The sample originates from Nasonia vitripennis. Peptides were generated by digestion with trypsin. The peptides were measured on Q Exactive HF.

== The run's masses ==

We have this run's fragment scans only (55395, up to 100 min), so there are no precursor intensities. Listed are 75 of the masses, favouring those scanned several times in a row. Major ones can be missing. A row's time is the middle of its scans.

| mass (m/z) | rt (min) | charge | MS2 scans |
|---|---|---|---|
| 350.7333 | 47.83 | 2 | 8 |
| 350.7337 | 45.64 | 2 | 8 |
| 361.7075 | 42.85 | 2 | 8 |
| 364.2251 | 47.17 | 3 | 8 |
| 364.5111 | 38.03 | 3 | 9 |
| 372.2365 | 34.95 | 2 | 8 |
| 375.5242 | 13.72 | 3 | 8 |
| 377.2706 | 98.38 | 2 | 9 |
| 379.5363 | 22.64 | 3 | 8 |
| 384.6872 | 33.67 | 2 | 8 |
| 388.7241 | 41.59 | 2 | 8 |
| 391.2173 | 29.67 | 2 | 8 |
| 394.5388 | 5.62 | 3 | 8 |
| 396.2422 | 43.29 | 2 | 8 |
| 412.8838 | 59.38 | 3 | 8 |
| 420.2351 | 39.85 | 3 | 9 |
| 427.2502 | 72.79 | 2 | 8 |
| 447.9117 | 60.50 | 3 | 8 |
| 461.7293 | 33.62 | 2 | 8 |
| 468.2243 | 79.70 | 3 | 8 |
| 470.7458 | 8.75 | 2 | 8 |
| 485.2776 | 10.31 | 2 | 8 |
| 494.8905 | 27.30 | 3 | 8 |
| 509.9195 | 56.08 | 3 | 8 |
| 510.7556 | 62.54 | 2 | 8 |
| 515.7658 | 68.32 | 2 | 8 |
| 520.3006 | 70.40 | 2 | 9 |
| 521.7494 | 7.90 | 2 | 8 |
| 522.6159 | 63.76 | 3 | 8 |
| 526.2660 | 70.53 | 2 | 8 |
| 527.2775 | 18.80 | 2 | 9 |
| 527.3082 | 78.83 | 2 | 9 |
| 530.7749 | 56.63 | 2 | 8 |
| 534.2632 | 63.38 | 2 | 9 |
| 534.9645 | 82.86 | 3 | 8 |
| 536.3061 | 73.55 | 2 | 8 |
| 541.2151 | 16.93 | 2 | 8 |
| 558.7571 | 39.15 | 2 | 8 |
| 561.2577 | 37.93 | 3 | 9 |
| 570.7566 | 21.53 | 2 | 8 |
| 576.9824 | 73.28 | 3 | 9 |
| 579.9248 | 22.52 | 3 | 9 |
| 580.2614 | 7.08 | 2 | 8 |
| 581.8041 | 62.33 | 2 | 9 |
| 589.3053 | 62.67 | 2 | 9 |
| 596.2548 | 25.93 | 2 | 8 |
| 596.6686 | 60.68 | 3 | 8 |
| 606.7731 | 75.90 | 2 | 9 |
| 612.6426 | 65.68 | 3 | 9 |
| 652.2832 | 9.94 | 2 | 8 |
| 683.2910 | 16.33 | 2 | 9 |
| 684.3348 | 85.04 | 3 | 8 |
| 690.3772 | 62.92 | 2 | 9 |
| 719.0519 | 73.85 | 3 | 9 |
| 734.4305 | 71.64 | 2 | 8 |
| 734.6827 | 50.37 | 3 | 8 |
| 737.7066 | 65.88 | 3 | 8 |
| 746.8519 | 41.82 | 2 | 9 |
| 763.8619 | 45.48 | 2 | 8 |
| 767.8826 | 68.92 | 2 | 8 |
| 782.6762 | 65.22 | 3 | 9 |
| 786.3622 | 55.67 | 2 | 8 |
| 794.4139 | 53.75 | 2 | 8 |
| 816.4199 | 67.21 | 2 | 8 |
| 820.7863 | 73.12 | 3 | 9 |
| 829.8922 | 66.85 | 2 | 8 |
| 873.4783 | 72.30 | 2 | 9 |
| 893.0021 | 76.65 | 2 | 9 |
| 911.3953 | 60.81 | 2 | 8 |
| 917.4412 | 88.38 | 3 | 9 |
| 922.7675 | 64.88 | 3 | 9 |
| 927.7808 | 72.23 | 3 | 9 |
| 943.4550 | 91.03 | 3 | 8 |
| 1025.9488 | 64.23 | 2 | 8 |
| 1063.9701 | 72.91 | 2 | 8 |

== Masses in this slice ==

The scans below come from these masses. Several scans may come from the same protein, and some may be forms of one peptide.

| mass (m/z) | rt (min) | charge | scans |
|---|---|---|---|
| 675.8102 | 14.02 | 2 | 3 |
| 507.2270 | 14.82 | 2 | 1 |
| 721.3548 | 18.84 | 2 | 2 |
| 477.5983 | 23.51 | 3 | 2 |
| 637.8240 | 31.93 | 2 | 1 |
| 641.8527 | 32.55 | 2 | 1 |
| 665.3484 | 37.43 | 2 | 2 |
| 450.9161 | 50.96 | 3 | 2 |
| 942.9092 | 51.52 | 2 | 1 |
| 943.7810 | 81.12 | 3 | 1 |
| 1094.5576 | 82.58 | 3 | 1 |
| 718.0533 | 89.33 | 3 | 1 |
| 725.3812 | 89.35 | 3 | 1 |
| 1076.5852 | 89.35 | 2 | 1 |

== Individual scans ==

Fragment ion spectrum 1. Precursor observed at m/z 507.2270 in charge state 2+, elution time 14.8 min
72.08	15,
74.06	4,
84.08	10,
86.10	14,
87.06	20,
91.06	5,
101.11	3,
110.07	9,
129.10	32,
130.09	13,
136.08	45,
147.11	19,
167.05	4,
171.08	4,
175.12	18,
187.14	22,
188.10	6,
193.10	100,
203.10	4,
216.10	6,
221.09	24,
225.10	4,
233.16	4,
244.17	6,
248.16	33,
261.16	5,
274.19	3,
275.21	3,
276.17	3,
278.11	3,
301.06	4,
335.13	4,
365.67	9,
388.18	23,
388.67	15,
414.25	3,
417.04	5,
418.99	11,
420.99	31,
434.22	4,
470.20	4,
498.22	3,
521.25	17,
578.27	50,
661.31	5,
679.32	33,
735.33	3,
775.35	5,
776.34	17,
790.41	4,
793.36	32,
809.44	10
Peaks accounted for: {"V immonium": 72.08, "T immonium": 74.06, "N immonium": 87.06, "Y immonium": 136.08, "y1": 175.12, "internal NT-CO": 188.10, "a2": 193.10, "internal NT": 216.10, "b2": 221.09, "y2": 274.19, "internal YN": 278.11, "b3": 335.13, "y7-H2O++": 388.18, "y7-NH3++": 388.67, "y3": 434.22, "y8-NH3++": 470.20, "precursor-H2O++": 498.22, "y4": 521.25, "y5": 578.27, "y6-H2O": 661.31, "y6": 679.32, "y7-H2O": 775.35, "y7-NH3": 776.34, "y7": 793.36}
Putative peptide: GYNTGSC(cam)VR
How sure: very strong

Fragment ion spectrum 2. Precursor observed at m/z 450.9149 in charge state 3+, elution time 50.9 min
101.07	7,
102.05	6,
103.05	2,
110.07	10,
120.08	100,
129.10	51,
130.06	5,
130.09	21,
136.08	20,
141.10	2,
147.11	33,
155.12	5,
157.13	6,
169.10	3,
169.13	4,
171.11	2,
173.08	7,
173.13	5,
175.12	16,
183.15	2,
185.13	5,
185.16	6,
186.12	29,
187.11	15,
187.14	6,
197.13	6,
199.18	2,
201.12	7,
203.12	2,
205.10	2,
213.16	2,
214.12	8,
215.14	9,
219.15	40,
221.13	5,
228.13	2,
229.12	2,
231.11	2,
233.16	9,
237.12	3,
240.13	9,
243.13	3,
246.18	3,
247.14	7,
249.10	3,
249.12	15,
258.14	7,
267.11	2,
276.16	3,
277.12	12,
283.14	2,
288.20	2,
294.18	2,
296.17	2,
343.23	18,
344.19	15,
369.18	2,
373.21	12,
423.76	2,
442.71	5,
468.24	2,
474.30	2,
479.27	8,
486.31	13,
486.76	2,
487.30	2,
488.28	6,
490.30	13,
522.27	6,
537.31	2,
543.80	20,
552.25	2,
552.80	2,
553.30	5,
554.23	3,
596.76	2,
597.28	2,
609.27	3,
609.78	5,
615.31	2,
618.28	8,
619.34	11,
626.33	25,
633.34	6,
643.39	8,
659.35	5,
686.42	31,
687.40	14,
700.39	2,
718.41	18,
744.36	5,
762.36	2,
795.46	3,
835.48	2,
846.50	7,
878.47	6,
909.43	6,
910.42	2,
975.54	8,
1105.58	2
Peaks accounted for: {"E immonium": 102.05, "F immonium": 120.08, "y1-H2O": 129.10, "y1-NH3": 130.09, "y1": 147.11, "a2": 219.15, "y2": 246.18, "b2": 247.14, "y3": 343.23, "internal FPV": 344.19, "y7++": 423.76, "y8-H2O++": 479.27, "y8++": 488.28, "y4": 490.30, "y9-H2O++": 543.80, "y9++": 552.80, "b5-H2O": 615.31, "y5": 619.34, "y10++": 626.33, "y6-H2O": 700.39, "y6": 718.41, "y7": 846.50, "y8": 975.54}
Putative peptide: VFEEKVEFPVK
How sure: very strong

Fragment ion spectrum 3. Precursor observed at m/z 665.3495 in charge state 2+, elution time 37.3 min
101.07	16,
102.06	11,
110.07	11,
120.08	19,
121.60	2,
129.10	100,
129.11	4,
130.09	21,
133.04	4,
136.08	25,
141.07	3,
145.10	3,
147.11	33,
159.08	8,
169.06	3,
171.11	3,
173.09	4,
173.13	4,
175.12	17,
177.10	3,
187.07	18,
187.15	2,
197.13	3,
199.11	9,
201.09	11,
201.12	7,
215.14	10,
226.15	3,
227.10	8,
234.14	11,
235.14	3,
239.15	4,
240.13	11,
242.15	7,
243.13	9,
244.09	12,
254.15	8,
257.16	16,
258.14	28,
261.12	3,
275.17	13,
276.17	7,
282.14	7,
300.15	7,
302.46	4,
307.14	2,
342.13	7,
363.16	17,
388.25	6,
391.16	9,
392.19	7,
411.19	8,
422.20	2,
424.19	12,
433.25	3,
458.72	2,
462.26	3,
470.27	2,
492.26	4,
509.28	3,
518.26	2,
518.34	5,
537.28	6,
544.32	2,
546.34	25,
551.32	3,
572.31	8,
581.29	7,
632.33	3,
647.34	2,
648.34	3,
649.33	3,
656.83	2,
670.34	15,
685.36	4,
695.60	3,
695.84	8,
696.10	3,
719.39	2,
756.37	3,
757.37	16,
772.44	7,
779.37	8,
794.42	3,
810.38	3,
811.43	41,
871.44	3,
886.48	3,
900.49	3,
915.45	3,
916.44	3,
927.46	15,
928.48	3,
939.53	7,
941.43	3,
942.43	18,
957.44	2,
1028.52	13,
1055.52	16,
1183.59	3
Peaks accounted for: {"Q immonium": 101.07, "E immonium": 102.06, "F immonium": 120.08, "y1-H2O": 129.10, "y1-NH3": 130.09, "Y immonium": 136.08, "y1": 147.11, "a2": 159.08, "b2-H2O": 169.06, "b2": 187.07, "b3": 244.09, "y2-H2O": 257.16, "y2-NH3": 258.14, "y2": 275.17, "a4": 363.16, "y3": 388.25, "b4": 391.16, "internal PYY": 424.19, "y7++": 470.27, "y4": 551.32, "y9++": 572.31, "precursor-NH3++": 656.83, "b7": 779.37, "y6-NH3": 794.42, "y6": 811.43, "y7": 939.53, "b8": 942.43, "b9": 1055.52, "b10": 1183.59}
Putative peptide: GEGFKPYYIQK
How sure: strong
Looks chimeric with: RYLIPEQC(cam)NVEKVESK/3 at m/z 664.68, with y2 234.14, b3 433.25, b4 546.34, y6 719.39, b6 772.44, b7 900.49

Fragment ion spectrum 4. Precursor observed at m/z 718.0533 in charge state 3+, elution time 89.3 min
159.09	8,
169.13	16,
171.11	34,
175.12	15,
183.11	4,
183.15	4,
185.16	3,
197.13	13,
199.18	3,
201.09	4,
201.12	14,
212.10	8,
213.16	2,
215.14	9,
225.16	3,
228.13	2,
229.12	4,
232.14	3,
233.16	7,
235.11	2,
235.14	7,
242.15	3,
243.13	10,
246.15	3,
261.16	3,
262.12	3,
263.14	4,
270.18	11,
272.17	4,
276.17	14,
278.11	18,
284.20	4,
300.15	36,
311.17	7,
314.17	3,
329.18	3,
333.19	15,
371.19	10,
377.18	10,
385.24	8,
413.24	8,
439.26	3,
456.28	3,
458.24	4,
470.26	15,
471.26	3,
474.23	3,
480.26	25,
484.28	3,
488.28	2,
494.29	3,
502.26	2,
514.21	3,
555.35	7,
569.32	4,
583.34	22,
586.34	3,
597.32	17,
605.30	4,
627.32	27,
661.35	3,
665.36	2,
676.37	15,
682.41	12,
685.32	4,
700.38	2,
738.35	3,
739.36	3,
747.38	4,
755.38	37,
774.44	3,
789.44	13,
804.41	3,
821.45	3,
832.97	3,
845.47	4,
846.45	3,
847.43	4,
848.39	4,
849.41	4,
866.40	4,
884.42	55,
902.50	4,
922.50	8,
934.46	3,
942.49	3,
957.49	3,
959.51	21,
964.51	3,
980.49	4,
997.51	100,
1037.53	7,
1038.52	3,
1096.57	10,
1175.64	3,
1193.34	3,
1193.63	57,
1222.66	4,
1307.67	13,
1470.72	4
Peaks accounted for: {"internal PV-CO": 169.13, "b2": 171.11, "y1": 175.12, "internal IV-CO": 185.16, "internal PV": 197.13, "internal AE": 201.09, "internal NP": 212.10, "internal IV": 213.16, "internal EI-CO": 215.14, "internal FS": 235.11, "internal VY-CO": 235.14, "internal EI": 243.13, "y2": 246.15, "internal VY": 263.14, "internal GIV": 270.18, "internal YN": 278.11, "internal IGI": 284.20, "b3": 300.15, "internal NPV": 311.17, "y5++": 314.17, "y3": 333.19, "internal IEQ": 371.19, "internal VYN": 377.18, "a4": 385.24, "b4": 413.24, "b5": 470.26, "internal VYNP": 474.23, "y4": 480.26, "a6": 555.35, "b6": 583.34, "y10++": 597.32, "y5": 627.32, "y17+++": 661.35, "b7": 682.41, "y6-NH3": 738.35, "y6": 755.38, "b8": 845.47, "y7-H2O": 866.40, "y7": 884.42, "b9-NH3": 942.49, "b9": 959.51, "y8-NH3": 980.49, "y8": 997.51, "y9": 1096.57, "y10": 1193.63, "y11": 1307.67, "y12": 1470.72}
Putative peptide: VAEIGIVYNPVIEQFFSAR
How sure: very strong

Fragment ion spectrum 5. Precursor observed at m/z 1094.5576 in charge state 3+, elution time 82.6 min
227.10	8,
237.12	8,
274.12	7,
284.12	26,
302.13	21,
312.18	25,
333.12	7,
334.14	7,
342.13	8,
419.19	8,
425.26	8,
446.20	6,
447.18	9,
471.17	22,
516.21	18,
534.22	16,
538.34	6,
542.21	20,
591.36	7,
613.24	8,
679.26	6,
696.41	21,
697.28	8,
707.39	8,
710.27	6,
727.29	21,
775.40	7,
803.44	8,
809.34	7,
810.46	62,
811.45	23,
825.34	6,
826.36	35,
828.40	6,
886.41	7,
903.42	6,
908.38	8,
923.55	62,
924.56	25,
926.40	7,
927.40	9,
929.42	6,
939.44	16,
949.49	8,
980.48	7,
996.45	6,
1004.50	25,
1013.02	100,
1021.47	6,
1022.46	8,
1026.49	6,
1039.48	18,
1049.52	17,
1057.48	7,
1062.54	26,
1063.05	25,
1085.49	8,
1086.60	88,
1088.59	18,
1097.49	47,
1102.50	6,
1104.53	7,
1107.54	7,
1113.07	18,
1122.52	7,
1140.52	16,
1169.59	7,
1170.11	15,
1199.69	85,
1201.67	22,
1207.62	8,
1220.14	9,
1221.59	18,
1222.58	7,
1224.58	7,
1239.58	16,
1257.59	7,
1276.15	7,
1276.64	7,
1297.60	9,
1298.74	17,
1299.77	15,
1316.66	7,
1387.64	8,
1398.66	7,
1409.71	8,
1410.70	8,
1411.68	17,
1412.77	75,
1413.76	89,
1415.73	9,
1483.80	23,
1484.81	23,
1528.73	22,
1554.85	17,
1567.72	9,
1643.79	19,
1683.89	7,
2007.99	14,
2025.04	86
Peaks accounted for: {"internal PE": 227.10, "b3-H2O": 284.12, "b3": 302.13, "y2": 312.18, "internal PED": 342.13, "y3": 425.26, "b4-H2O": 447.18, "internal PEDE": 471.17, "b5-H2O": 534.22, "y4": 538.34, "internal PEDEA": 542.21, "internal PEDEAA": 613.24, "y6": 696.41, "b6-H2O": 697.28, "y7": 810.46, "b7-H2O": 825.34, "y8": 923.55, "b8-H2O": 926.40, "y18-NH3++": 1004.50, "y18++": 1013.02, "b9-H2O": 1039.48, "b9": 1057.48, "y9": 1086.60, "y20++": 1113.07, "b10-H2O": 1140.52, "y10": 1199.69, "y22++": 1220.14, "b11-H2O": 1239.58, "b11": 1257.59, "y11": 1298.74, "y12": 1412.77, "y12 isotope": 1413.76, "y14": 1554.85, "y15": 1683.89, "y18-NH3": 2007.99, "y18": 2025.04}
Putative peptide: EATYSYQTLTVPEDEAANVLYINGTLIHR
How sure: strong

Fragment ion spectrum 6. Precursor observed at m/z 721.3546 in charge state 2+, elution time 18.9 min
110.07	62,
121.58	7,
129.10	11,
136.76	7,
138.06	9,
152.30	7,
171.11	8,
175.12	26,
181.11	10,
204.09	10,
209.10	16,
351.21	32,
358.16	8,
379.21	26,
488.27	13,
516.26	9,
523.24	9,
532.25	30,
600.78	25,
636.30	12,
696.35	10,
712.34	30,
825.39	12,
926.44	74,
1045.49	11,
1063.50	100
Peaks accounted for: {"H immonium": 110.07, "b2": 171.11, "y1": 175.12, "internal AH-CO": 181.11, "internal AH": 209.10, "a4": 351.21, "b4": 379.21, "a5": 488.27, "b5": 516.26, "y8-H2O++": 523.24, "y8++": 532.25, "y9++": 600.78, "y10++": 636.30, "y5": 696.35, "precursor-H2O++": 712.34, "y6": 825.39, "y7": 926.44, "y8-H2O": 1045.49, "y8": 1063.50}
Putative peptide: AVAHHTEC(cam)TFIR
How sure: very strong

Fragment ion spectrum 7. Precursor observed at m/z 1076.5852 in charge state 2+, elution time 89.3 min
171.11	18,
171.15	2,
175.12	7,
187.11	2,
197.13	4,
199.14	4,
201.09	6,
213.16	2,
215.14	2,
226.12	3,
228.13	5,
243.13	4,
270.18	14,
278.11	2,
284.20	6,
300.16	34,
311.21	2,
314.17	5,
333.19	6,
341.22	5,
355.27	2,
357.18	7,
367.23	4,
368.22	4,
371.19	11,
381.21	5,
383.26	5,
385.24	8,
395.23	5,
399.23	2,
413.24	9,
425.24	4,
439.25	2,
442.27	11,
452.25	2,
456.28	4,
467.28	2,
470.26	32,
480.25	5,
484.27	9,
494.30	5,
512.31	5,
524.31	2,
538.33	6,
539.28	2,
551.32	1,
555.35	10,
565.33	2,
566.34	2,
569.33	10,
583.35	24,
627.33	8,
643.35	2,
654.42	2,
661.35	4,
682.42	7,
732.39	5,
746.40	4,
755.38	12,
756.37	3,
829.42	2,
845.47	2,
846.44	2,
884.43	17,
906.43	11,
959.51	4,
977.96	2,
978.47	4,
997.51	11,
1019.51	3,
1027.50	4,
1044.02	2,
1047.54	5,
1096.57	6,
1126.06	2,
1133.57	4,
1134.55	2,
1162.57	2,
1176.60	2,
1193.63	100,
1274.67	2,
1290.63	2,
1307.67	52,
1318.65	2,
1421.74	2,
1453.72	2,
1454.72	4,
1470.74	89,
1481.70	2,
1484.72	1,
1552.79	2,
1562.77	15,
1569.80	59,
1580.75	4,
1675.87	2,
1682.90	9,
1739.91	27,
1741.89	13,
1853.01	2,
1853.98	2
The same neutral mass as scan 4, in a different charge state and at about the same time. The peaks in common include that scan's y5, y6, y7, y8, y9, y10, y11 and y12.
Peaks accounted for: {"b2": 171.11, "y1": 175.12, "internal PV": 197.13, "internal AE": 201.09, "internal IV": 213.16, "internal EI-CO": 215.14, "internal EI": 243.13, "internal GIV": 270.18, "internal YN": 278.11, "internal IGI": 284.20, "b3": 300.16, "internal AEI": 314.17, "y3": 333.19, "internal IEQ": 371.19, "internal IGIV": 383.26, "a4": 385.24, "b4-H2O": 395.23, "b4": 413.24, "internal PVIE": 439.25, "a5": 442.27, "b5-H2O": 452.25, "b5": 470.26, "y4": 480.25, "a6": 555.35, "b6-H2O": 565.33, "b6": 583.35, "y5": 627.33, "b7": 682.42, "y6": 755.38, "b8": 845.47, "y7": 884.43, "b9": 959.51, "y8": 997.51, "y9": 1096.57, "y10-NH3": 1176.60, "y10": 1193.63, "y11-NH3": 1290.63, "y11": 1307.67, "y12-NH3": 1453.72, "y12": 1470.74, "y13-NH3": 1552.79, "y13": 1569.80, "y14": 1682.90, "y15": 1739.91, "y16": 1853.01}
Putative peptide: VAEIGIVYNPVIEQFFSAR
How sure: strong

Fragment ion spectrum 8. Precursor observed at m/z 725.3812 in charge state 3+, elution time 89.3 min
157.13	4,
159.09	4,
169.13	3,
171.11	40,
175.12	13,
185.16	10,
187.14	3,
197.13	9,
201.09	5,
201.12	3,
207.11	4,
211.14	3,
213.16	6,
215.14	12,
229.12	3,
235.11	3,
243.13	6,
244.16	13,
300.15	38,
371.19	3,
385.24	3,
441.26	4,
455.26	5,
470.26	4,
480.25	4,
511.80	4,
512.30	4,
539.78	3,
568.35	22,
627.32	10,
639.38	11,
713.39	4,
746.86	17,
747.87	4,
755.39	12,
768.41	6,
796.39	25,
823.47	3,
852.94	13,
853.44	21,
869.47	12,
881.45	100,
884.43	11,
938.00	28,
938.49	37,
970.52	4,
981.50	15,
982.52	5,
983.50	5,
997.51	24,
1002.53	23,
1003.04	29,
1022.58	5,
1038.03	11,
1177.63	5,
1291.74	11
Peaks accounted for: none made
Putative peptide: not identified

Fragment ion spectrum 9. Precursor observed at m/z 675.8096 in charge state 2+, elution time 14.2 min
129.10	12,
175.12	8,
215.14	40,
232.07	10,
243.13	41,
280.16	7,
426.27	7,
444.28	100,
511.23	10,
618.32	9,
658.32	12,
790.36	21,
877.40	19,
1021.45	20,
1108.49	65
Peaks accounted for: {"y1": 175.12, "a2": 215.14, "b2": 243.13, "y10++": 511.23, "y5": 618.32, "y7": 790.36, "y8": 877.40, "y10": 1021.45, "y11": 1108.49}
Putative peptide: IESGSSGDSEVQR
How sure: very strong

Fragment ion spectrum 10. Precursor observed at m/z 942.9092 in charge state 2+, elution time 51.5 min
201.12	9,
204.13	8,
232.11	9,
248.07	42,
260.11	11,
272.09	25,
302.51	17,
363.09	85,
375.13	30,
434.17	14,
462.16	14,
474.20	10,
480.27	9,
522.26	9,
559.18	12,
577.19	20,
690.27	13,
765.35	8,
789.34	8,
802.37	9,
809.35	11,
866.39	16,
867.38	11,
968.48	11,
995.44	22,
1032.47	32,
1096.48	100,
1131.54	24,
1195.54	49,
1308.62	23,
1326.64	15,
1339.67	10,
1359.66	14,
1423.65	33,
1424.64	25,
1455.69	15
Peaks accounted for: {"internal VT": 201.12, "b2": 248.07, "b3": 363.09, "internal C(cam)DV": 375.13, "a4": 434.17, "b4": 462.16, "y4": 522.26, "b5-H2O": 559.18, "b5": 577.19, "b6": 690.27, "y6": 765.35, "b7": 789.34, "y7": 866.39, "y8": 995.44, "y9-CH4SO": 1032.47, "y9": 1096.48, "y10-CH4SO": 1131.54, "y10": 1195.54, "y11": 1308.62, "y12-CH4SO": 1359.66, "y12": 1423.65}
Putative peptide: SC(cam)DVDLVTETDQM(ox)VEK
How sure: strong

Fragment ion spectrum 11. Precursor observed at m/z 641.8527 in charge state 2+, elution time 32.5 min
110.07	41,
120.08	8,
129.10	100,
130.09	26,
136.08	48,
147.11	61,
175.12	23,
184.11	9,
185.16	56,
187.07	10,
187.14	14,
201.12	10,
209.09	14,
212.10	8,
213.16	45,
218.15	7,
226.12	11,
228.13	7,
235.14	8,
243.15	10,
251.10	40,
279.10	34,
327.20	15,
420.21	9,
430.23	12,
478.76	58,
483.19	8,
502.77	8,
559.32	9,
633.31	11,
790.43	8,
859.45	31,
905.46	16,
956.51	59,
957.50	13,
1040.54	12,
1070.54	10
Peaks accounted for: {"y1-H2O": 129.10, "y1-NH3": 130.09, "y1": 147.11, "internal NP-CO": 184.11, "a2": 185.16, "internal AD": 187.07, "internal VT": 201.12, "internal NP": 212.10, "b2": 213.16, "b3": 327.20, "y9++": 430.23, "y10++": 478.76, "y9": 859.45, "y10": 956.51, "y11": 1070.54}
Putative peptide: IVNPPASAVTADK
How sure: moderate

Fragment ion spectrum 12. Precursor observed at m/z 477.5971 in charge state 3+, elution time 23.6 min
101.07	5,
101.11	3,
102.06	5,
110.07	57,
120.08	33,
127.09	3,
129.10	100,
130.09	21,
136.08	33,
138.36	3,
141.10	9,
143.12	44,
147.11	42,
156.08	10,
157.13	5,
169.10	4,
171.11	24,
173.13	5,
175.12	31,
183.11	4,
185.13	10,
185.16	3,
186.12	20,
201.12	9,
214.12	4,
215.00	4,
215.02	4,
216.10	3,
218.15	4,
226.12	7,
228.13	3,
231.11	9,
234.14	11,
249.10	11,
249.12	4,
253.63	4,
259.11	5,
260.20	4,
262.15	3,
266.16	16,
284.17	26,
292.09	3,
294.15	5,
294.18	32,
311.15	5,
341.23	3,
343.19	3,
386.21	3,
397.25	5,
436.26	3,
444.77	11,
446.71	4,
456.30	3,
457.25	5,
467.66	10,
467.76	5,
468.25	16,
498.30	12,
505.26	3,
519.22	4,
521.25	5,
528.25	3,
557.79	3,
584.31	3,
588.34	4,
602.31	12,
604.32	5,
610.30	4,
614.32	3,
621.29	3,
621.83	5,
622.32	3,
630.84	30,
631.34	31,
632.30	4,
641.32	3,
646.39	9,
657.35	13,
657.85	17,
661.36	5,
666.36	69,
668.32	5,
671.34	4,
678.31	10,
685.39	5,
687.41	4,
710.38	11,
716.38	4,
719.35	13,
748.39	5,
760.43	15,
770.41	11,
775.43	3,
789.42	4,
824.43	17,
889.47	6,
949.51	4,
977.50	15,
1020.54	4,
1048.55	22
Peaks accounted for: {"K immonium": 101.11, "E immonium": 102.06, "H immonium": 110.07, "y1-H2O": 129.10, "y1-NH3": 130.09, "Y immonium": 136.08, "a2": 143.12, "y1": 147.11, "b2": 171.11, "y2-H2O": 266.16, "y2": 284.17, "internal ALR": 341.23, "y3": 397.25, "y4": 498.30, "y10-H2O++": 621.83, "y10-NH3++": 622.32, "y10++": 630.84, "y10++ isotope": 631.34, "y11-H2O++": 657.35, "y11-H2O++ isotope": 657.85, "y5": 661.36, "y11++": 666.36, "y6": 748.39, "b7": 770.41}
Putative peptide: VALRNESYTLHK
How sure: very strong

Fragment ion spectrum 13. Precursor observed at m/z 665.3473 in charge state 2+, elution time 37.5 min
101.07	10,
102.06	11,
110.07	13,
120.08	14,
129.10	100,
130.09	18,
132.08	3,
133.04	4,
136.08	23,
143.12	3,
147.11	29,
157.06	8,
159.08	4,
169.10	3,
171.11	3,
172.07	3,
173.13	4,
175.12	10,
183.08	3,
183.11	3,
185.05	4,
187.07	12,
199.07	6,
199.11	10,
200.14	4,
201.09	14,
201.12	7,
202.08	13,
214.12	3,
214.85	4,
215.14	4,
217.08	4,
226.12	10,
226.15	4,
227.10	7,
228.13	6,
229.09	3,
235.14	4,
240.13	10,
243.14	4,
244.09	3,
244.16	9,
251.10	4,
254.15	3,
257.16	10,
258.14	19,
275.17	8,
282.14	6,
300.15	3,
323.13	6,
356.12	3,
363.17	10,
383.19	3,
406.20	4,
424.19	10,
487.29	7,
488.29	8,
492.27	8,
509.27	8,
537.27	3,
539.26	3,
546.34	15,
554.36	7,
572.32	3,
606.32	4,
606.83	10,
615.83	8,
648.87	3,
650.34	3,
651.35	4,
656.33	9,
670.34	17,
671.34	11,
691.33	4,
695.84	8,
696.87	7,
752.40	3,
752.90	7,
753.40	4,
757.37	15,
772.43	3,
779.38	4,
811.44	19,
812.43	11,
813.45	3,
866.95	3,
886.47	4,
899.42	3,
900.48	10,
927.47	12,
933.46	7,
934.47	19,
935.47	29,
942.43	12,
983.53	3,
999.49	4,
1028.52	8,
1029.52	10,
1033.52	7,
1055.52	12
The same precursor as scan 3 and at about the same time. Shared peaks include scan 3's b3, b7, b8, b9, y1, y2, y6 and y9++.
Peaks accounted for: {"Q immonium": 101.07, "E immonium": 102.06, "F immonium": 120.08, "y1-H2O": 129.10, "y1-NH3": 130.09, "Y immonium": 136.08, "y1": 147.11, "a2": 159.08, "b2": 187.07, "b3": 244.09, "y2-H2O": 257.16, "y2-NH3": 258.14, "y2": 275.17, "internal PYY": 424.19, "internal PYYI": 537.27, "y9++": 572.32, "precursor-H2O++": 656.33, "b7": 779.38, "y6": 811.44, "b8": 942.43, "b9": 1055.52}
Putative peptide: GEGFKPYYIQK
How sure: very strong

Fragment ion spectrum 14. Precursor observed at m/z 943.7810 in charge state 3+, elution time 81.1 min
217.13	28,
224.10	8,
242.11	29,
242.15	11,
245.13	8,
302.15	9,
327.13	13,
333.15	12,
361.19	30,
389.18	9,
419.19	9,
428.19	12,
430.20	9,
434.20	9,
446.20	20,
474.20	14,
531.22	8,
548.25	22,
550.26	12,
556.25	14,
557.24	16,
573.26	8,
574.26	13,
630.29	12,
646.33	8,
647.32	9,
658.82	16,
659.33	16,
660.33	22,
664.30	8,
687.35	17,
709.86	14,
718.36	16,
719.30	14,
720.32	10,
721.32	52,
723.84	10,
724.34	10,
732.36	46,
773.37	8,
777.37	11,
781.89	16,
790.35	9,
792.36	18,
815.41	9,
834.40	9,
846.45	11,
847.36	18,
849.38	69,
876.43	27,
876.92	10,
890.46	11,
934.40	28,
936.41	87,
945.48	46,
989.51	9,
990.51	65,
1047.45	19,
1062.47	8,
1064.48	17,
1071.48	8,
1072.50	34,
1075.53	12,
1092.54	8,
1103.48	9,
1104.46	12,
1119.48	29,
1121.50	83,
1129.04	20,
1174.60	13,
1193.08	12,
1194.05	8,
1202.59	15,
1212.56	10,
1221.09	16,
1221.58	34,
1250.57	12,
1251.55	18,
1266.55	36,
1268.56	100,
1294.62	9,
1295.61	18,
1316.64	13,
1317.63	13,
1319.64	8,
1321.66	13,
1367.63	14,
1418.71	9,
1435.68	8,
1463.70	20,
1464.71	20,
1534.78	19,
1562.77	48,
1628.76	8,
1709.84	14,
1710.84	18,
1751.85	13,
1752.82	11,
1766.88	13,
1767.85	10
Peaks accounted for: none made
Putative peptide: unassigned

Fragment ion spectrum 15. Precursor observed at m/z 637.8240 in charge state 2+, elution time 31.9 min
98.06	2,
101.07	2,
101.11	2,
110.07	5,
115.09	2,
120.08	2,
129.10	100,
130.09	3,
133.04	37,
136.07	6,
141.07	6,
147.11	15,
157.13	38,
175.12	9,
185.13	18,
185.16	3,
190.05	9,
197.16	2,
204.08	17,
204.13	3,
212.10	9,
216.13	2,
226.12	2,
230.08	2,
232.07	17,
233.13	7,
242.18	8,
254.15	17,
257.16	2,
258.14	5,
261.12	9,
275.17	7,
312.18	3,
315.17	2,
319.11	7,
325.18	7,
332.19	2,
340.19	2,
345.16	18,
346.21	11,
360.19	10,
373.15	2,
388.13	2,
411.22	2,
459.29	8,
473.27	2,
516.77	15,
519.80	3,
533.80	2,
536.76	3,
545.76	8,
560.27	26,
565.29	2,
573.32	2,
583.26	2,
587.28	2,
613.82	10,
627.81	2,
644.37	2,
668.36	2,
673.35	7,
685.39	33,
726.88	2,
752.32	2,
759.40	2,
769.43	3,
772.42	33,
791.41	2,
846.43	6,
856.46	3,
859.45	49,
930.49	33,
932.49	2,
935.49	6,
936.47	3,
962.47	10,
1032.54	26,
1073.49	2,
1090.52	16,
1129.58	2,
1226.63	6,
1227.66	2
Peaks accounted for: {"Q immonium": 101.07, "K immonium": 101.11, "y1-H2O": 129.10, "y1-NH3": 130.09, "C(cam) immonium": 133.04, "y1": 147.11, "a2": 157.13, "b2": 185.13, "y2-H2O": 257.16, "y2-NH3": 258.14, "y2": 275.17, "internal C(cam)AS": 319.11, "internal PEL": 340.19, "b3": 345.16, "y3": 346.21, "y4": 459.29, "y10-H2O++": 536.76, "y10++": 545.76, "y6-NH3": 668.36, "y6": 685.39, "y7": 772.42, "y8": 859.45, "y9": 930.49, "y10-NH3": 1073.49, "y10": 1090.52}
Putative peptide: ALC(cam)ASSPELAQK
How sure: very strong
Looks chimeric with: KLDNSKPPSVSDALQQGK/3 at m/z 638.01, with y2 204.13, b2 242.18, y3 332.19, y6 644.37, y7 759.40, y8 846.43, y10 1032.54, y11 1129.58, y12 1226.63

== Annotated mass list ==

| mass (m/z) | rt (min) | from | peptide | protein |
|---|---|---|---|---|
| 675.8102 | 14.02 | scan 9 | IESGSSGDSEVQR | 26S proteasome regulatory subunit 8 (A0A7M7G9G9) |
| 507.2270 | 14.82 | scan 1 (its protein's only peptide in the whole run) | GYNTGSC(cam)VR | Nasonin-1 (D4P8I5) (rests on one peptide) |
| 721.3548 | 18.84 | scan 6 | AVAHHTEC(cam)TFIR | 26S proteasome regulatory subunit 8 (A0A7M7G9G9) |
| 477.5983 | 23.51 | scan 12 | VALRNESYTLHK | 26S proteasome regulatory subunit 8 (A0A7M7G9G9) |
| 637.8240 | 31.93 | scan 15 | ALC(cam)ASSPELAQK | Inositol-1-monophosphatase (A0A7M7GAG4) |
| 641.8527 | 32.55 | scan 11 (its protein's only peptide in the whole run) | IVNPPASAVTADK (uncertain) | Axonemal 84 kDa protein (A0A7M7GBH9), if the peptide is right (rests on one peptide) |
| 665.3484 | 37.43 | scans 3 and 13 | GEGFKPYYIQK | 26S proteasome regulatory subunit 8 (A0A7M7G9G9) |
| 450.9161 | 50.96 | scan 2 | VFEEKVEFPVK | Dimethylargininase (A0A7M7LL68) |
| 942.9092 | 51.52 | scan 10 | SC(cam)DVDLVTETDQM(ox)VEK | Inositol-1-monophosphatase (A0A7M7GAG4) |
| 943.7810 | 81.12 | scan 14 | unknown | - |
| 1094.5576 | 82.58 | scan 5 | EATYSYQTLTVPEDEAANVLYINGTLIHR | Dimethylargininase (A0A7M7LL68) |
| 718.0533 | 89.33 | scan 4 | VAEIGIVYNPVIEQFFSAR | Inositol-1-monophosphatase (A0A7M7GAG4) |
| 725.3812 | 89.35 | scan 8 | unknown | - |
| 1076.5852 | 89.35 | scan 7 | VAEIGIVYNPVIEQFFSAR | Inositol-1-monophosphatase (A0A7M7GAG4) |

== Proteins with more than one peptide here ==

- Scans 2 and 5: 2 peptides of Dimethylargininase (100116388, A0A7M7LL68). These scans cover residues 208-236 and 247-257 of its 287 residues.
- Scans 3, 6, 9, 12 and 13: 4 peptides of 26S proteasome regulatory subunit 8 (100114873, A0A7M7G9G9). These scans cover residues 16-26, 113-124, 201-212 and 258-270 of its 405 residues.
- Scans 4, 7, 10 and 15: 3 peptides of Inositol-1-monophosphatase (100114763, A0A7M7GAG4). These scans cover residues 36-51, 115-133 and 248-259 of its 272 residues.